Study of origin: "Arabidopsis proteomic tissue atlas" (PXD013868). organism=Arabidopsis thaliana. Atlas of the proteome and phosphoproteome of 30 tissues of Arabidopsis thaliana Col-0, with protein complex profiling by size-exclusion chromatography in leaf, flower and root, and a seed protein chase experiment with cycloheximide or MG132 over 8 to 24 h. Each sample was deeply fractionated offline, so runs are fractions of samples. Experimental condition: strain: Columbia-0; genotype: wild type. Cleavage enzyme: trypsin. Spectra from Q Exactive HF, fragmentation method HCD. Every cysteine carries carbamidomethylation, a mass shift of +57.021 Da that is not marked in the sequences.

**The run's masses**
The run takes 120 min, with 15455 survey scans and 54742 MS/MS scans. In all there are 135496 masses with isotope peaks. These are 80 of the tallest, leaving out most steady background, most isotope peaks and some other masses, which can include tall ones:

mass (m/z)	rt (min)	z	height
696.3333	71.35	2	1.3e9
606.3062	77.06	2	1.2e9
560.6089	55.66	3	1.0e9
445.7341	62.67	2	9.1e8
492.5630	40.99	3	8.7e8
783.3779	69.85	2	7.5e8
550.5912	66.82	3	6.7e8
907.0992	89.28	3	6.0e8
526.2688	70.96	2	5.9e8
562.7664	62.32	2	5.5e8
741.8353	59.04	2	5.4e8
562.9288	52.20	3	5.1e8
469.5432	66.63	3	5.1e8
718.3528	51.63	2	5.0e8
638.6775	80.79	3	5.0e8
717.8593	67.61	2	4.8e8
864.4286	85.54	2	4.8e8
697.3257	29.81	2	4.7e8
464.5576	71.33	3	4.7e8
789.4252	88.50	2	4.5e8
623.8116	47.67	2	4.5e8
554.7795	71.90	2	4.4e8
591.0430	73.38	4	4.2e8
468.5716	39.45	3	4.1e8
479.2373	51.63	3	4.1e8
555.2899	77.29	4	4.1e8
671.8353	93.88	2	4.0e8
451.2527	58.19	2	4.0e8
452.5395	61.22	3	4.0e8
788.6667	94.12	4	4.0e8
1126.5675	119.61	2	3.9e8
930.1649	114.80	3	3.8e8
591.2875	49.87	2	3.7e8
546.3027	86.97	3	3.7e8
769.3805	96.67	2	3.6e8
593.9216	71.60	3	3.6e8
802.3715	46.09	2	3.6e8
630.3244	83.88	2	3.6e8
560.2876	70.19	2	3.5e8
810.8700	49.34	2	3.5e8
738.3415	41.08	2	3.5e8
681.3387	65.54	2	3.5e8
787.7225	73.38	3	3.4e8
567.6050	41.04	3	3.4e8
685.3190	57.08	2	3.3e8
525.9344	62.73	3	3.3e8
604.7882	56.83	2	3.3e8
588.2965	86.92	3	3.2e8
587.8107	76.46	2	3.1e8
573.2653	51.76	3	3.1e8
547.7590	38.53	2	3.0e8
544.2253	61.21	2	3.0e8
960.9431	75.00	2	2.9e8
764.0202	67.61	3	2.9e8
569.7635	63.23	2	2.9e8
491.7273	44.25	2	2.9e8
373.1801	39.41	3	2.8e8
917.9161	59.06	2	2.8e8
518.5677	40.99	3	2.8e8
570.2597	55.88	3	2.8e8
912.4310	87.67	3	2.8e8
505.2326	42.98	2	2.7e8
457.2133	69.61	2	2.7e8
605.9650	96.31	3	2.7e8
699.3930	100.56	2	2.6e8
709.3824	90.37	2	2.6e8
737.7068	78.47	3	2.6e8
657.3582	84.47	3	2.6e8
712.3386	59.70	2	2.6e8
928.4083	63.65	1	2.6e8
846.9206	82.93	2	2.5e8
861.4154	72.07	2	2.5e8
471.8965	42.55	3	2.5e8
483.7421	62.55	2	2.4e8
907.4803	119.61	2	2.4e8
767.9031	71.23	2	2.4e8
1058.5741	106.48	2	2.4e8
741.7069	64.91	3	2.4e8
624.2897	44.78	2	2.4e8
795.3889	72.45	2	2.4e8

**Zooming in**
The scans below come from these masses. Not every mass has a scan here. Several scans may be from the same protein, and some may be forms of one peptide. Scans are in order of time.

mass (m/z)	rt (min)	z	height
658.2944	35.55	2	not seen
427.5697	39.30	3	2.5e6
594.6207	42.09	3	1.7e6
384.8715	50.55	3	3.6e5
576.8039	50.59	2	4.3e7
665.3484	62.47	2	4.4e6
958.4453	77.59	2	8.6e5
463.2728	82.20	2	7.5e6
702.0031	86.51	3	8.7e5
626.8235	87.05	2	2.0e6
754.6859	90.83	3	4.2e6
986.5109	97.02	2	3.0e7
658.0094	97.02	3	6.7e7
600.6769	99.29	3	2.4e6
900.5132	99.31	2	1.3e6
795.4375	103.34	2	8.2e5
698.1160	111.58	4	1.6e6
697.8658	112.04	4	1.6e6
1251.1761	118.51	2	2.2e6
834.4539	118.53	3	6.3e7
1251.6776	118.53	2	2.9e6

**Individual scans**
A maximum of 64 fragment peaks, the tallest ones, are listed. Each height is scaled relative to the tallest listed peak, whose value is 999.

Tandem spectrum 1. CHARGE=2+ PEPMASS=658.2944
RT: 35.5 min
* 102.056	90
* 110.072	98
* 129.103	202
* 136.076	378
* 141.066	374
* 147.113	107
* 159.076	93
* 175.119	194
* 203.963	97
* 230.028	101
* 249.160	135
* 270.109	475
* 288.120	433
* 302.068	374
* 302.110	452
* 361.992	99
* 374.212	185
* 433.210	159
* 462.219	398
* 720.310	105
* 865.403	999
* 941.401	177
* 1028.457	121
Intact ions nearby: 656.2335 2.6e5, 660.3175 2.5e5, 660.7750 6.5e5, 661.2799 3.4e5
Potential peptides:
#1 GTEYPGTGEYNK (confidence 85%)
#2 anything else (confidence 15%)
Source protein: Peptide methionine sulfoxide reductase B2, chloroplastic (MSRB2, Q9C5C8)
Fragment assignments: [(102.056, "immonium E"), (129.103, "y1-H2O"), (136.076, "immonium Y"), (141.066, "b2-H2O"), (147.113, "y1"), (159.076, "b2"), (270.109, "b3-H2O"), (288.120, "b3"), (433.210, "y8++"), (865.403, "y8"), (1028.457, "y9")]

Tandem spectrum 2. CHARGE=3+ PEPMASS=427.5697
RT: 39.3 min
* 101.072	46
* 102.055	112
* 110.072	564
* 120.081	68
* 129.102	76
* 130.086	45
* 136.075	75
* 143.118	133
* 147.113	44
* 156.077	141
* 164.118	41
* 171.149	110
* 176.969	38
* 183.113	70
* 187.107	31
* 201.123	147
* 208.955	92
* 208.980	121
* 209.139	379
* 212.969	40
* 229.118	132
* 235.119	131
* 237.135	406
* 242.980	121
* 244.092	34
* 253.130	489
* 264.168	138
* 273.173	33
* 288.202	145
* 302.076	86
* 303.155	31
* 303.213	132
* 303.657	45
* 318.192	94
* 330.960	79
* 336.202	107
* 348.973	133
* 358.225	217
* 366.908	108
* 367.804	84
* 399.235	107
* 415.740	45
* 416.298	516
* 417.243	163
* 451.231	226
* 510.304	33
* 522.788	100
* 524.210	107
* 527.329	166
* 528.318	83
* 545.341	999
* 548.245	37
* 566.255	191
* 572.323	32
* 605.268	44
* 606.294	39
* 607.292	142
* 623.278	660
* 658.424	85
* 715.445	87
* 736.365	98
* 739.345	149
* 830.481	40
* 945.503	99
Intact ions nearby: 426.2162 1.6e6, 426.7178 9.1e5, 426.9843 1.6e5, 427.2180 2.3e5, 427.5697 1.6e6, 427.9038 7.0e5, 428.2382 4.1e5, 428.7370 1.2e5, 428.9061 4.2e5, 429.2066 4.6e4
Potential peptides:
#1 HVVDDGLELRK (confidence 99%)
Source protein: Cullin-associated NEDD8-dissociated protein 1 (CAND1, Q8L5Y6)
Fragment assignments: [(102.055, "immonium E"), (110.072, "immonium H"), (129.102, "y1-H2O"), (130.086, "y1-NH3"), (147.113, "y1"), (209.139, "a2"), (237.135, "b2"), (264.168, "y4-H2O++"), (273.173, "y4++"), (303.213, "y2"), (318.192, "b3-H2O"), (336.202, "b3"), (358.225, "y6++"), (399.235, "int. ELR"), (415.740, "y7++"), (416.298, "y3"), (451.231, "b4"), (522.788, "y9++"), (527.329, "y4-H2O"), (528.318, "y4-NH3"), (545.341, "y4"), (548.245, "b5-H2O"), (566.255, "b5"), (572.323, "y10++"), (605.268, "b6-H2O"), (623.278, "b6"), (658.424, "y5"), (715.445, "y6"), (736.365, "b7"), (830.481, "y7"), (945.503, "y8")]

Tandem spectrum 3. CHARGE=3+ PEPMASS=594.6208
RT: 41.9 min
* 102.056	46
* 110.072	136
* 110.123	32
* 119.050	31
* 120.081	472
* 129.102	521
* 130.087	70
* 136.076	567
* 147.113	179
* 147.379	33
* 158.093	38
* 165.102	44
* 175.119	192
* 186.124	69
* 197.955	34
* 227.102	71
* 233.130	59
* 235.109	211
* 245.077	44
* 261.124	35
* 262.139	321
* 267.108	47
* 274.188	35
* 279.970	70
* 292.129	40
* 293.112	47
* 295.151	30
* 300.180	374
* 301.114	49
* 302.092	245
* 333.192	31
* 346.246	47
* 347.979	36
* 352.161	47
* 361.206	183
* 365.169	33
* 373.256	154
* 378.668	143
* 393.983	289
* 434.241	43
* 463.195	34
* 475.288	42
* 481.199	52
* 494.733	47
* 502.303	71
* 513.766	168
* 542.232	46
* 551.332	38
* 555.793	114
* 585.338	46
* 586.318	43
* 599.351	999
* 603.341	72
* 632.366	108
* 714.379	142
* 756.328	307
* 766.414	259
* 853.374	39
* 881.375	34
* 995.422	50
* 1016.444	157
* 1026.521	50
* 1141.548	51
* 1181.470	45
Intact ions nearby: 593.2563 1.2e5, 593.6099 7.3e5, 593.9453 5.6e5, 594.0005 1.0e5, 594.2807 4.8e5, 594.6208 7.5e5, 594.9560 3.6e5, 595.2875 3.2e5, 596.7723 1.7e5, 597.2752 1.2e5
Potential peptides:
#1 FQEHVDPYYQEAKK (confidence 99%)
Source protein: AT2G24420 protein (At2g24420, Q9ZQ26)
Fragment assignments: [(102.056, "immonium E"), (110.072, "immonium H"), (120.081, "immonium F"), (129.102, "y1-H2O"), (130.087, "y1-NH3"), (136.076, "immonium Y"), (147.113, "y1"), (346.246, "y3"), (352.161, "int. HVD"), (378.668, "b6++"), (475.288, "y4"), (481.199, "int. EHVD"), (513.766, "y8++"), (542.232, "b4"), (585.338, "y5-H2O"), (586.318, "y5-NH3"), (603.341, "y5"), (756.328, "b6"), (766.414, "y6"), (853.374, "b7"), (1016.444, "b8"), (1026.521, "y8"), (1141.548, "y9")]

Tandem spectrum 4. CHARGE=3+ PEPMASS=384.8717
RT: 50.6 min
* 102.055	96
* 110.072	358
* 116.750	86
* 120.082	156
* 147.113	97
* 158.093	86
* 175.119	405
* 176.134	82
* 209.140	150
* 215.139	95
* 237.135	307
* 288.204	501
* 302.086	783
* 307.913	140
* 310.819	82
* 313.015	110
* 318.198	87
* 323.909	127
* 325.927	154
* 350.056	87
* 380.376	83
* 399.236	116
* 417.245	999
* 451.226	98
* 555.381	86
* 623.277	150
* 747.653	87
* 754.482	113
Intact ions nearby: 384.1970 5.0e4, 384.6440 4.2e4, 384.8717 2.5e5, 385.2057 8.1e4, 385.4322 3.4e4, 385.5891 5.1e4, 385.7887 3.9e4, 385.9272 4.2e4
Compared with scan 2, this peptide measures about 128.09 Da lighter. Shared peaks include that scan's b2, b4 and b6. Moved by the same mass: scan 2's y2 to 175.119 (y1 here), y3 to 288.204 (y2 here), y4 to 417.245 (y3 here).
Potential peptides:
#1 HVVDDGLELR (confidence 99%)
Source protein: Cullin-associated NEDD8-dissociated protein 1 (CAND1, Q8L5Y6)
Fragment assignments: [(102.055, "immonium E"), (110.072, "immonium H"), (158.093, "y1-NH3"), (175.119, "y1"), (209.140, "a2"), (237.135, "b2"), (288.204, "y2"), (318.198, "b3-H2O"), (399.236, "y3-H2O"), (417.245, "y3"), (451.226, "b4"), (623.277, "b6")]

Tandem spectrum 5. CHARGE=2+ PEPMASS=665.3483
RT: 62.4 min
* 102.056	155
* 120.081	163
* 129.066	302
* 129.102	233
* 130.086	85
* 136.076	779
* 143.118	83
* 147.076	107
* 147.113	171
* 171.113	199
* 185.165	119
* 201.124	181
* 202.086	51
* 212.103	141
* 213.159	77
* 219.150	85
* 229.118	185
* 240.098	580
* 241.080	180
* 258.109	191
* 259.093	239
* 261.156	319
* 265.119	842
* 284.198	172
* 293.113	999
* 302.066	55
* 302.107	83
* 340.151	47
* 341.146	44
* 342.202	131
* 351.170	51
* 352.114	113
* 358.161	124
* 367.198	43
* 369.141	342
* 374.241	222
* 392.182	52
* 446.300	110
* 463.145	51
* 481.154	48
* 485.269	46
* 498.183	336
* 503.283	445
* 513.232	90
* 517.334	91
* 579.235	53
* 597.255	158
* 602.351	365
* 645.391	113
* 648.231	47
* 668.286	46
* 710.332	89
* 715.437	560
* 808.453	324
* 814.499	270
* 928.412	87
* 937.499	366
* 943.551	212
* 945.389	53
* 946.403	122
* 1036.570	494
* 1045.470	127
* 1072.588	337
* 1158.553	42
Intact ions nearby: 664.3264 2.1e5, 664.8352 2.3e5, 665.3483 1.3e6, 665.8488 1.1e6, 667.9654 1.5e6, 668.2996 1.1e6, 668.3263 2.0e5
Potential peptides:
#1 EQEEVLVEINK (confidence 99%)
Source protein: SAGA-associated factor 29 homolog A (SGF29A, Q8RXY6)
Fragment assignments: [(102.056, "a1"), (129.102, "y1-H2O"), (130.086, "y1-NH3"), (147.113, "y1"), (240.098, "b2-H2O"), (241.080, "b2-NH3"), (258.109, "b2"), (261.156, "y2"), (340.151, "int. EEV-H2O"), (342.202, "int. EVL"), (358.161, "int. EEV"), (369.141, "b3-H2O"), (374.241, "y3"), (485.269, "y4-H2O"), (498.183, "b4-H2O"), (503.283, "y4"), (597.255, "b5-H2O"), (602.351, "y5"), (710.332, "b6-H2O"), (715.437, "y6"), (814.499, "y7"), (943.551, "y8"), (1072.588, "y9")]
Another precursor seems to contribute: VALVNYGEDYGK [z=2] - b2 171.113, b3 284.198, y3 367.198, y6 668.286, y8 945.389

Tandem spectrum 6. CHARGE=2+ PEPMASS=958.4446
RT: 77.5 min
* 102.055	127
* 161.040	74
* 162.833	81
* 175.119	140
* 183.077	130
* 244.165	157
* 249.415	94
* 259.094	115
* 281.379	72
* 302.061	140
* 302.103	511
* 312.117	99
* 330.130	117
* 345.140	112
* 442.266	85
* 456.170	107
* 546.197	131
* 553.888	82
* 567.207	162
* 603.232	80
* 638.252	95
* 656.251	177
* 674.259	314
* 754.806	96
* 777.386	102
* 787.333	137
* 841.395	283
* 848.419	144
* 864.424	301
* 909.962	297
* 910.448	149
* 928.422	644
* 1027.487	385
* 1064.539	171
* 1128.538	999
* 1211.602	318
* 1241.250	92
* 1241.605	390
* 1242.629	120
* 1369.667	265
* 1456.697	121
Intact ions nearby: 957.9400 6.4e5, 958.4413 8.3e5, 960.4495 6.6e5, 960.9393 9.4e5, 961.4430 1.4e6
Potential peptides: none found
Seems to contain ions of: EAEESGAITVSGSEM(ox)FVR [z=2] - y1 175.119, b3 330.130, b7 674.259, y8 928.422, y9 1027.487, y10 1128.538

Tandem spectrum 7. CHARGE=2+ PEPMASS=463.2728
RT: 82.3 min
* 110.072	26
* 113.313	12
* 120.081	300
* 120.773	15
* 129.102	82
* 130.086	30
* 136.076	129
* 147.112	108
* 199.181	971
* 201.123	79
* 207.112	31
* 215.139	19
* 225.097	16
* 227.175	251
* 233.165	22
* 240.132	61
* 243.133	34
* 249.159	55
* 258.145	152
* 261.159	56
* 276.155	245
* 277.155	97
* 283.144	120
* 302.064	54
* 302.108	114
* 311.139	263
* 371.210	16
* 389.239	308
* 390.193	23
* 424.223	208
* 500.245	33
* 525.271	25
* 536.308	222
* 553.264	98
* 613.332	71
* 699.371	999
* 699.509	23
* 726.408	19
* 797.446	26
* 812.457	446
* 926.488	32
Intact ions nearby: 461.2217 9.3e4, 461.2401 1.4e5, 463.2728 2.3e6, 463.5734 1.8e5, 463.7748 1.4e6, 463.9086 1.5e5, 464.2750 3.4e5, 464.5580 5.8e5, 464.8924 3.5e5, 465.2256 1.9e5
Potential peptides:
#1 ILYFLEK (confidence 99%)
Source protein: Shewanella-like protein phosphatase 2 (SLP2, Q944L7)
Fragment assignments: [(120.081, "immonium F"), (129.102, "y1-H2O"), (130.086, "y1-NH3"), (136.076, "immonium Y"), (147.112, "y1"), (199.181, "a2"), (215.139, "int. LE-CO"), (227.175, "b2"), (233.165, "int. FL-CO"), (243.133, "int. LE"), (249.159, "int. LY-CO"), (258.145, "y2-H2O"), (261.159, "int. FL"), (276.155, "y2"), (277.155, "int. LY"), (283.144, "int. YF-CO"), (311.139, "int. YF"), (389.239, "y3"), (424.223, "int. LYF"), (536.308, "y4"), (553.264, "int. YFLE"), (699.371, "y5"), (812.457, "y6")]
Another precursor seems to contribute: FSDIEALIESHK [z=3] - y4 500.245, y5 613.332, y7 797.446, y8 926.488

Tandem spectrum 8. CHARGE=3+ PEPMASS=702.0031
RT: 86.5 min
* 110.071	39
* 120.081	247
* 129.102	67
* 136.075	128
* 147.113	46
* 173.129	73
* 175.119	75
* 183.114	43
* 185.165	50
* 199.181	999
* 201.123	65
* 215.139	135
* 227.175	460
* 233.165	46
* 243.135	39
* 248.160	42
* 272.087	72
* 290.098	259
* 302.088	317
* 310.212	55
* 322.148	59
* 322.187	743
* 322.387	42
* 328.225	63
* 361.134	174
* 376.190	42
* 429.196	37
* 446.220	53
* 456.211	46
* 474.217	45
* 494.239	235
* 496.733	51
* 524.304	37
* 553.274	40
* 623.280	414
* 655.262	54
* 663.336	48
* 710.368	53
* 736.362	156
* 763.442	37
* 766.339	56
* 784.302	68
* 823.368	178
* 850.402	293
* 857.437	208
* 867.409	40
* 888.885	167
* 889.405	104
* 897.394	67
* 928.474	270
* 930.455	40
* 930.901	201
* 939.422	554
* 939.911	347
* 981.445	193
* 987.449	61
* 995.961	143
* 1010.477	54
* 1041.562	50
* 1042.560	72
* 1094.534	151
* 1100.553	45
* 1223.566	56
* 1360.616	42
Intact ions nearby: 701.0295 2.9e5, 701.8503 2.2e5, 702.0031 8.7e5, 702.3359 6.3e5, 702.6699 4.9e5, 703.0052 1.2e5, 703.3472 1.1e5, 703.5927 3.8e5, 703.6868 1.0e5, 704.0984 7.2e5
Potential peptides:
#1 ILTMNGNHEIMNIEGDFR (confidence 99%)
Source protein: Shewanella-like protein phosphatase 2 (SLP2, Q944L7)
Fragment assignments: [(110.071, "immonium H"), (120.081, "immonium F"), (175.119, "y1"), (199.181, "a2"), (215.139, "int. LT"), (227.175, "b2"), (243.135, "int. EI"), (310.212, "b3-H2O"), (322.187, "y2"), (328.225, "b3"), (494.239, "y4"), (496.733, "b9-H2O++"), (553.274, "b10-H2O++"), (623.280, "y5"), (736.362, "y6"), (766.339, "y13++"), (823.368, "y14++"), (850.402, "y7"), (888.885, "y15++"), (930.901, "y16-NH3++"), (939.422, "y16++"), (981.445, "y8"), (987.449, "y17-NH3++"), (995.961, "y17++"), (1010.477, "b9"), (1094.534, "y9"), (1223.566, "y10"), (1360.616, "y11")]

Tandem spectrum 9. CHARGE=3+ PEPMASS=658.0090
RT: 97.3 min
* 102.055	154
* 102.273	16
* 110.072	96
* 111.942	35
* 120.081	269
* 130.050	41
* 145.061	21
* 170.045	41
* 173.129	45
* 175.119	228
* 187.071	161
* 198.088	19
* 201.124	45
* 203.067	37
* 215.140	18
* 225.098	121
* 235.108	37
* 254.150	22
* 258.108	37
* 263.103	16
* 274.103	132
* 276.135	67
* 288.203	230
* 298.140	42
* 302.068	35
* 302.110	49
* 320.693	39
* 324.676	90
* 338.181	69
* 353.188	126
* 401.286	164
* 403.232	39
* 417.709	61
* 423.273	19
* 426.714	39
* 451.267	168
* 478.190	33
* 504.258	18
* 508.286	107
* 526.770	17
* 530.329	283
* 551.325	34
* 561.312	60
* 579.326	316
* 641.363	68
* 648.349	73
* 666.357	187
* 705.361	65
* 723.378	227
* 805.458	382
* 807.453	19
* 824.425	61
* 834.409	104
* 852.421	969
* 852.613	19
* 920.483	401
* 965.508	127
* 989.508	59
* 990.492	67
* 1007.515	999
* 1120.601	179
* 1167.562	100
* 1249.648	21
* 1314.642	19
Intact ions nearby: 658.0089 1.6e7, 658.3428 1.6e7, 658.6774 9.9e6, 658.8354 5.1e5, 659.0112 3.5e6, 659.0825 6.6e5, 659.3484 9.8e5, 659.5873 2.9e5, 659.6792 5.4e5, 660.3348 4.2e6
Potential peptides:
#1 HSLLGASGEISDFQEILR (confidence 99%)
Source protein: Proteasome subunit beta type-4 (PBG1, Q7DLR9)
Fragment assignments: [(102.055, "immonium E"), (110.072, "immonium H"), (120.081, "immonium F"), (145.061, "int. SG"), (173.129, "int. SL-CO"), (175.119, "y1"), (187.071, "int. GE"), (201.124, "int. SL"), (203.067, "int. SD"), (225.098, "b2"), (235.108, "int. DF-CO"), (258.108, "int. QE"), (263.103, "int. DF"), (274.103, "int. SGE"), (276.135, "int. FQ"), (288.203, "y2"), (320.693, "y5-H2O++"), (324.676, "b7-H2O++"), (338.181, "b3"), (353.188, "b8-H2O++"), (401.286, "y3"), (403.232, "y6++"), (417.709, "b9-H2O++"), (423.273, "a4"), (426.714, "b9++"), (451.267, "b4"), (478.190, "int. SDFQ"), (504.258, "y8++"), (508.286, "b5"), (526.770, "b11++"), (530.329, "y4"), (561.312, "b6-H2O"), (579.326, "b6"), (641.363, "y5-NH3"), (648.349, "b7-H2O"), (666.357, "b7"), (705.361, "b8-H2O"), (723.378, "b8"), (805.458, "y6"), (824.425, "a9"), (834.409, "b9-H2O"), (852.421, "b9"), (920.483, "y7"), (965.508, "b10"), (989.508, "y8-H2O"), (990.492, "y8-NH3"), (1007.515, "y8"), (1120.601, "y9"), (1167.562, "b12"), (1249.648, "y10"), (1314.642, "b13")]

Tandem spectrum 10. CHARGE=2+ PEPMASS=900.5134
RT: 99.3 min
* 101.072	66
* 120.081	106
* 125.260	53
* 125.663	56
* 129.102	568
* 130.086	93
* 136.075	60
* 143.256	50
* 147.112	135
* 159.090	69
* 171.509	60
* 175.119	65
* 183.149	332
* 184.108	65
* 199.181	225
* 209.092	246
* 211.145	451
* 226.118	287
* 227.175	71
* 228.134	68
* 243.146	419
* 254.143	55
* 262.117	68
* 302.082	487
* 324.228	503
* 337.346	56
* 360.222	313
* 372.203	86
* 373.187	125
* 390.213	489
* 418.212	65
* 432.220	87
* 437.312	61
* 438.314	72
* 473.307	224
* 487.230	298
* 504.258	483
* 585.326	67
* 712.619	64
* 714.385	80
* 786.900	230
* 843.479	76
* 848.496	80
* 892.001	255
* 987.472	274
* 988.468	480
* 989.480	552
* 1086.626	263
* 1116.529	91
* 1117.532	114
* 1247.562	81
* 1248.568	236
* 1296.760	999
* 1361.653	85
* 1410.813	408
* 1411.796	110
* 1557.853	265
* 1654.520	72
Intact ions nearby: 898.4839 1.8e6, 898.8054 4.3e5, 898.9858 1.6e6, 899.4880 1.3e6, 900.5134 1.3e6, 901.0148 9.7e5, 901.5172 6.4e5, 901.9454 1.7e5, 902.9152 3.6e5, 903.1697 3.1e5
Potential peptides:
#1 NKFNPLWNTLVLGGVK (confidence 99%)
Source protein: Proteasome subunit beta type-4 (PBG1, Q7DLR9)
Fragment assignments: [(120.081, "immonium F"), (129.102, "y1-H2O"), (130.086, "y1-NH3"), (147.112, "y1"), (159.090, "immonium W"), (183.149, "int. PL-CO"), (211.145, "int. PL"), (226.118, "b2-NH3"), (228.134, "int. LGG"), (243.146, "b2"), (262.117, "int. FN"), (360.222, "y4"), (372.203, "b3-H2O"), (373.187, "b3-NH3"), (390.213, "b3"), (473.307, "y5"), (487.230, "b4-NH3"), (504.258, "b4"), (714.385, "b6"), (843.479, "y15++"), (892.001, "p-NH3++"), (1086.626, "y10"), (1296.760, "y12"), (1410.813, "y13"), (1557.853, "y14")]

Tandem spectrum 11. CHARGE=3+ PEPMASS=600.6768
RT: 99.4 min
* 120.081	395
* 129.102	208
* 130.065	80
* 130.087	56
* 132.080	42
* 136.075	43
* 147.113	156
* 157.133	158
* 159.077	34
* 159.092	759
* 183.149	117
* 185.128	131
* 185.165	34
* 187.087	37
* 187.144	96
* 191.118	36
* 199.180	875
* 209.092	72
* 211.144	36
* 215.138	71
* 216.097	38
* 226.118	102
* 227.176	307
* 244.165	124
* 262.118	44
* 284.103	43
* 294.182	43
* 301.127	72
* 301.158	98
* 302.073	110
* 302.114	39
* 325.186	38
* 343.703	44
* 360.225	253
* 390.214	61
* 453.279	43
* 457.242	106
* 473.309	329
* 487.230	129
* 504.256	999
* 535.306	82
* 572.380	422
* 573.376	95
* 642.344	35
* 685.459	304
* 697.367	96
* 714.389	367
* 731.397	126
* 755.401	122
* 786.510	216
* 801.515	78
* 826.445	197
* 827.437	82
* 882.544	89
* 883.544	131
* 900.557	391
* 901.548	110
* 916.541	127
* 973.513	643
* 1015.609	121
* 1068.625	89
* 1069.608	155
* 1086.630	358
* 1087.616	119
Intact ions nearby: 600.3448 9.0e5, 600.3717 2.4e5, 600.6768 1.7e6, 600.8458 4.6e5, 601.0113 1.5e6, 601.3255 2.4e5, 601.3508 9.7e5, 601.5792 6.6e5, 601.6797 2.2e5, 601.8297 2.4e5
Same neutral mass as scan 10, at another charge and at about the same time. Shared peaks include that scan's b3, b4, b6, y1, y4, y5 and y10.
Potential peptides:
#1 NKFNPLWNTLVLGGVK (confidence 99%)
Source protein: Proteasome subunit beta type-4 (PBG1, Q7DLR9)
Fragment assignments: [(120.081, "immonium F"), (129.102, "y1-H2O"), (130.087, "y1-NH3"), (147.113, "y1"), (159.092, "immonium W"), (183.149, "int. PL-CO"), (187.144, "int. TL-CO"), (211.144, "int. PL"), (215.138, "int. TL"), (216.097, "int. NT"), (226.118, "b2-NH3"), (262.118, "int. FN"), (301.127, "int. WN"), (301.158, "b5++"), (325.186, "int. NPL"), (360.225, "y4"), (390.214, "b3"), (473.309, "y5"), (487.230, "b4-NH3"), (504.256, "b4"), (535.306, "y10-NH3++"), (572.380, "y6"), (685.459, "y7"), (697.367, "b6-NH3"), (714.389, "b6"), (786.510, "y8"), (882.544, "y9-H2O"), (900.557, "y9"), (1068.625, "y10-H2O"), (1069.608, "y10-NH3"), (1086.630, "y10")]

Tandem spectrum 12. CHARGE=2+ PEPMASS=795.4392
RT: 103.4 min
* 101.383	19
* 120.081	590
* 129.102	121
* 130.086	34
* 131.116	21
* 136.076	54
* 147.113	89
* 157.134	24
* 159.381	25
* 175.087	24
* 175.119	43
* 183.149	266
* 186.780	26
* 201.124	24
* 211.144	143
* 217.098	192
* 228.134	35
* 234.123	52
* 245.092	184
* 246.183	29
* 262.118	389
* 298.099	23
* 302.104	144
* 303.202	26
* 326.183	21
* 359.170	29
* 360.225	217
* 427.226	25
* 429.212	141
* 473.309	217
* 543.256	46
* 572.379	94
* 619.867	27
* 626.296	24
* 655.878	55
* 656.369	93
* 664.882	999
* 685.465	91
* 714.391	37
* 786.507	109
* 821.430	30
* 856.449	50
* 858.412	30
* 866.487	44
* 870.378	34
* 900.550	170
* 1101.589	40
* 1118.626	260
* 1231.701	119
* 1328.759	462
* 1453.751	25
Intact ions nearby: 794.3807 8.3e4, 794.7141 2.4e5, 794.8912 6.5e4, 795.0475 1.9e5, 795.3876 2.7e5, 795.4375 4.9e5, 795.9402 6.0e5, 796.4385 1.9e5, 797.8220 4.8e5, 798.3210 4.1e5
Against scan 11, this peptide measures about 210.14 Da lighter. Recurring here: that scan's y1, y4, y5, y6, y7, y8 and y9.
Potential peptides:
#1 FNPLW(diox)NTLVLGGVK (confidence 90%)
Source protein: Proteasome subunit beta type-4 (PBG1, Q7DLR9)
Fragment assignments: [(120.081, "immonium F"), (129.102, "y1-H2O"), (130.086, "y1-NH3"), (147.113, "y1"), (183.149, "int. PL-CO"), (211.144, "int. PL"), (228.134, "int. LGG"), (234.123, "a2"), (245.092, "b2-NH3"), (246.183, "y2"), (262.118, "b2"), (303.202, "y3"), (359.170, "b3"), (360.225, "y4"), (429.212, "int. PLW(diox)"), (473.309, "y5"), (543.256, "int. NPLW(diox)"), (572.379, "y6"), (655.878, "y12-H2O++"), (656.369, "y12-NH3++"), (664.882, "y12++"), (685.465, "y7"), (786.507, "y8"), (900.550, "y9"), (1101.589, "y10-NH3"), (1118.626, "y10"), (1231.701, "y11"), (1328.759, "y12")]

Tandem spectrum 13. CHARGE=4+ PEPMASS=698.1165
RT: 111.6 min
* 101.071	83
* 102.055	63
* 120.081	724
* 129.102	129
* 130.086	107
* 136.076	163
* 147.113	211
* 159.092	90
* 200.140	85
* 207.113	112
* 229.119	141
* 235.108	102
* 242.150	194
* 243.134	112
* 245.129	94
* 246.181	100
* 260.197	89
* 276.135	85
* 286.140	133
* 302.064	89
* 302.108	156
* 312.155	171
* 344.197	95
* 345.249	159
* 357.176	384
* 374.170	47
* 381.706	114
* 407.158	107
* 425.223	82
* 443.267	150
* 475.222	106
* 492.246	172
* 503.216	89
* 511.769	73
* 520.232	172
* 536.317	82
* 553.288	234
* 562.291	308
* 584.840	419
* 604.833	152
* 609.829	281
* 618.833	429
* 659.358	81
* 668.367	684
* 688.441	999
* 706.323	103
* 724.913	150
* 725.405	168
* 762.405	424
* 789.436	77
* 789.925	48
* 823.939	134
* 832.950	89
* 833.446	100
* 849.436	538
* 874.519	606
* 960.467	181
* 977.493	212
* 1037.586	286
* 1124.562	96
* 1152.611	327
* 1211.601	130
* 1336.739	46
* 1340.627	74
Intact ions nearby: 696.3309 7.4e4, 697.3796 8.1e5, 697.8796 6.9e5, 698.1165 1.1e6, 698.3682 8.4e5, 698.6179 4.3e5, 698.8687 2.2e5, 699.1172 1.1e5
Potential peptides:
#1 KDLSAHAGIETIVIESFQSPFEEIK with an M+1 precursor (confidence 99%)
Source protein: Cullin-associated NEDD8-dissociated protein 1 (CAND1, Q8L5Y6)
Fragment assignments: [(101.071, "immonium Q"), (102.055, "immonium E"), (120.081, "immonium F"), (129.102, "y1-H2O"), (130.086, "y1-NH3"), (147.113, "y1"), (207.113, "int. SF-CO"), (229.119, "int. DL"), (235.108, "int. SF"), (242.150, "int. AGI"), (243.134, "int. IE"), (245.129, "int. PF"), (260.197, "y2"), (276.135, "int. FQ"), (374.170, "int. PFE"), (381.706, "y6++"), (425.223, "y7++"), (503.216, "int. PFEE"), (511.769, "b10++"), (553.288, "b11-H2O++"), (562.291, "b11++"), (609.829, "b12-H2O++"), (618.833, "b12++"), (659.358, "b13-H2O++"), (668.367, "b13++"), (724.913, "b14++"), (762.405, "y6"), (789.436, "b15++"), (823.939, "b16-H2O++"), (832.950, "b16++"), (833.446, "y14++"), (849.436, "y7"), (960.467, "y8-NH3"), (977.493, "y8"), (1124.562, "y9"), (1211.601, "y10"), (1340.627, "y11")]

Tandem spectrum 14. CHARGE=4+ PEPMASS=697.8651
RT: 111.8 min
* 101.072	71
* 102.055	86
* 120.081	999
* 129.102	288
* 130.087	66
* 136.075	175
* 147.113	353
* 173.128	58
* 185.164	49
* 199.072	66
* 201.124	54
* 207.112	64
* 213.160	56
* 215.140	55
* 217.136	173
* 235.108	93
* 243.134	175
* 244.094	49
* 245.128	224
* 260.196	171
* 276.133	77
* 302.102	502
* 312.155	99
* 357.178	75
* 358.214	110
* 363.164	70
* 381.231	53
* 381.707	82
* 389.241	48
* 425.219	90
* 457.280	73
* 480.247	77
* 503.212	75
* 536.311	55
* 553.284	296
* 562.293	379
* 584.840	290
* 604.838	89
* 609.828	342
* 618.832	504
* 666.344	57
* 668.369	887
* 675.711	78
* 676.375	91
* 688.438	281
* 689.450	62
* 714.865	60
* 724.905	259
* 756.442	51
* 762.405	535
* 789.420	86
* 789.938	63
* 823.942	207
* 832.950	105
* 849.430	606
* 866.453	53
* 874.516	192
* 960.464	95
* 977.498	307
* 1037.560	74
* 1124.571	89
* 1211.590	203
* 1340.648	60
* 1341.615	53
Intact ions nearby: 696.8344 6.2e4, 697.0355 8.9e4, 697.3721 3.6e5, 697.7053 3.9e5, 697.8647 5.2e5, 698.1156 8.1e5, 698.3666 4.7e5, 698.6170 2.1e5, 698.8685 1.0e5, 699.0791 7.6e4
Potential peptides:
#1 KDLSAHAGIETIVIESFQSPFEEIK (confidence 99%)
Source protein: Cullin-associated NEDD8-dissociated protein 1 (CAND1, Q8L5Y6)
Fragment assignments: [(101.072, "immonium Q"), (102.055, "immonium E"), (120.081, "immonium F"), (129.102, "y1-H2O"), (130.087, "y1-NH3"), (147.113, "y1"), (173.128, "int. LS-CO"), (185.164, "int. IV-CO"), (201.124, "int. LS"), (207.112, "int. SF-CO"), (213.160, "int. IV"), (215.140, "int. TI"), (217.136, "int. PF-CO"), (235.108, "int. SF"), (243.134, "int. IE"), (245.128, "int. PF"), (260.196, "y2"), (276.133, "int. FQ"), (381.707, "y6++"), (389.241, "y3"), (425.219, "y7++"), (480.247, "y8-H2O++"), (503.212, "int. PFEE"), (553.284, "b11-H2O++"), (562.293, "b11++"), (609.828, "b12-H2O++"), (618.832, "b12++"), (668.369, "b13++"), (724.905, "b14++"), (762.405, "y6"), (789.420, "b15++"), (823.942, "b16-H2O++"), (832.950, "b16++"), (849.430, "y7"), (960.464, "y8-NH3"), (977.498, "y8"), (1124.571, "y9"), (1211.590, "y10"), (1340.648, "y11")]

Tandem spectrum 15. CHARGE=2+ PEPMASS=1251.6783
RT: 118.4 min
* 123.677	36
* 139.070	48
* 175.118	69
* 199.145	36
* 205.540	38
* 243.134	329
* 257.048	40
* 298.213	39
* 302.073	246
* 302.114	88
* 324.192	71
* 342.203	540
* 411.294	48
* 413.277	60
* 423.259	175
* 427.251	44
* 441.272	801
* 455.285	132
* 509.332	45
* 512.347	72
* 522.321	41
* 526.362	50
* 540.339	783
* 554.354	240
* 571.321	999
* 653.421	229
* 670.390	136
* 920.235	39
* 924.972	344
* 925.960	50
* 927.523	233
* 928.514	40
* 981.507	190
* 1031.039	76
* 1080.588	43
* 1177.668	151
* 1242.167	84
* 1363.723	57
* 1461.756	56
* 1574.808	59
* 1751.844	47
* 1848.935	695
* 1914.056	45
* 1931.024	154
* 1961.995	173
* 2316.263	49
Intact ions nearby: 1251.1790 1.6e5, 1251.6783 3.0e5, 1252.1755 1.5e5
Potential peptides:
#1 ELVVVLPDCLADHIGSLVPGIER with an M+1 precursor (confidence 99%)
Source protein: Cullin-associated NEDD8-dissociated protein 1 (CAND1, Q8L5Y6)
Fragment assignments: [(175.118, "y1"), (199.145, "int. VV"), (243.134, "b2"), (298.213, "int. VVV"), (324.192, "b3-H2O"), (342.203, "b3"), (411.294, "int. LVVV"), (413.277, "a4"), (423.259, "b4-H2O"), (441.272, "b4"), (512.347, "a5"), (522.321, "b5-H2O"), (540.339, "b5"), (571.321, "y5"), (653.421, "b6"), (670.390, "y6"), (924.972, "y17++"), (927.523, "y9"), (981.507, "y18++"), (1031.039, "y19++"), (1080.588, "y20++"), (1177.668, "y11"), (1242.167, "p-H2O++"), (1363.723, "y13"), (1461.756, "b13"), (1574.808, "b14"), (1751.844, "y16"), (1848.935, "y17"), (1931.024, "b18"), (1961.995, "y18")]

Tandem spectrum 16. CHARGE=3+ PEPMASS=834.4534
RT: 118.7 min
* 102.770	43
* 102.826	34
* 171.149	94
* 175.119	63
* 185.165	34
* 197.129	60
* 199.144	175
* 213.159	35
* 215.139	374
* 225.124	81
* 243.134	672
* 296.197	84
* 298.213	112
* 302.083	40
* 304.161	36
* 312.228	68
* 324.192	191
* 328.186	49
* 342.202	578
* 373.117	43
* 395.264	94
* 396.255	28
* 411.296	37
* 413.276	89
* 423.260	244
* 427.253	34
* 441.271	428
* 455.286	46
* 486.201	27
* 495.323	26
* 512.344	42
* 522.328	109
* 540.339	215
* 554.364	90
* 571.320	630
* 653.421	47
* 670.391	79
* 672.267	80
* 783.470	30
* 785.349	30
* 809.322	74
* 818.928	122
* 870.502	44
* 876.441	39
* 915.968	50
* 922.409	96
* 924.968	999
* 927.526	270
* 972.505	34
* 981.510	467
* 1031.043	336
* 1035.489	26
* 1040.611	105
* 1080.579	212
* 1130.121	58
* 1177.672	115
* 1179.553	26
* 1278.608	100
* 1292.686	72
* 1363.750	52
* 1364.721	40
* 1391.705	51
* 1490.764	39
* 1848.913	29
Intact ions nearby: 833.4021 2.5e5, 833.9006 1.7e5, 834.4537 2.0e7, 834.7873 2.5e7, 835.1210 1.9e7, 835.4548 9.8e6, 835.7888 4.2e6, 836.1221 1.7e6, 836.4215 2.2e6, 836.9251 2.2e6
Potential peptides:
#1 ELVVVLPDCLADHIGSLVPGIER (confidence 99%)
Source protein: Cullin-associated NEDD8-dissociated protein 1 (CAND1, Q8L5Y6)
Fragment assignments: [(171.149, "int. VV-CO"), (175.119, "y1"), (185.165, "int. LV-CO"), (197.129, "int. VP"), (199.144, "int. VV"), (213.159, "int. LV"), (215.139, "a2"), (225.124, "b2-H2O"), (243.134, "b2"), (298.213, "int. VVV"), (304.161, "y2"), (312.228, "int. LVV"), (324.192, "b3-H2O"), (342.202, "b3"), (373.117, "int. PDC"), (411.296, "int. LVVV"), (413.276, "a4"), (423.260, "b4-H2O"), (441.271, "b4"), (486.201, "int. LPDC"), (512.344, "a5"), (522.328, "b5-H2O"), (540.339, "b5"), (571.320, "y5"), (653.421, "b6"), (670.391, "y6"), (672.267, "int. PDCLAD"), (783.470, "y7"), (818.928, "y15++"), (870.502, "y8"), (876.441, "y16++"), (915.968, "y17-H2O++"), (924.968, "y17++"), (927.526, "y9"), (972.505, "y18-H2O++"), (981.510, "y18++"), (1031.043, "y19++"), (1040.611, "y10"), (1080.579, "y20++"), (1130.121, "y21++"), (1177.672, "y11"), (1292.686, "y12"), (1848.913, "y17")]

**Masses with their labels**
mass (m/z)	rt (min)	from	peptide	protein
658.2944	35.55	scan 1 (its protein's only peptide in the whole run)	GTEYPGTGEYNK	MSRB2 (rests on one peptide)
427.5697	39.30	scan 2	HVVDDGLELRK	CAND1
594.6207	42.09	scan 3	FQEHVDPYYQEAKK	AT2G24420 protein (Q9ZQ26)
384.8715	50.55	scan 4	HVVDDGLELR	CAND1
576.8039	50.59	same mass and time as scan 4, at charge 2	HVVDDGLELR	CAND1
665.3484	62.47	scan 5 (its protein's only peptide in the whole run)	EQEEVLVEINK	SGF29A (rests on one peptide)
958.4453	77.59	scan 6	not assigned	-
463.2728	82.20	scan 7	ILYFLEK	SLP2
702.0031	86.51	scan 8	ILTMNGNHEIMNIEGDFR	SLP2
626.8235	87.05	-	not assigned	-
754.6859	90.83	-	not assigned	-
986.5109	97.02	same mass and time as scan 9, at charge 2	HSLLGASGEISDFQEILR	PBG1
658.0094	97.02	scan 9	HSLLGASGEISDFQEILR	PBG1
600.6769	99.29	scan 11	NKFNPLWNTLVLGGVK	PBG1
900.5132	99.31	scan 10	NKFNPLWNTLVLGGVK	PBG1
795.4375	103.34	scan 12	FNPLW(diox)NTLVLGGVK	PBG1
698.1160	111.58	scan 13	KDLSAHAGIETIVIESFQSPFEEIK with an M+1 precursor	CAND1
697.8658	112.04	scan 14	KDLSAHAGIETIVIESFQSPFEEIK	CAND1
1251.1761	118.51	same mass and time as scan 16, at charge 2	ELVVVLPDCLADHIGSLVPGIER	CAND1
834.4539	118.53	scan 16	ELVVVLPDCLADHIGSLVPGIER	CAND1
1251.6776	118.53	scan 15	ELVVVLPDCLADHIGSLVPGIER with an M+1 precursor	CAND1

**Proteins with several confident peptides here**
- Scans 2, 4, 13, 14, 15 and 16: 4 peptides of Cullin-associated NEDD8-dissociated protein 1 (CAND1, Q8L5Y6). These scans cover residues 453-475, 846-870 and 1073-1083 of its 1219 residues.
- Scans 7 and 8: 2 peptides of Shewanella-like protein phosphatase 2 (SLP2, Q944L7). These scans cover residues 108-114 and 126-143 of its 391 residues.
- Scans 9, 10, 11 and 12: 3 peptides of Proteasome subunit beta type-4 (PBG1, Q7DLR9). These scans cover residues 71-88 and 124-139 of its 246 residues.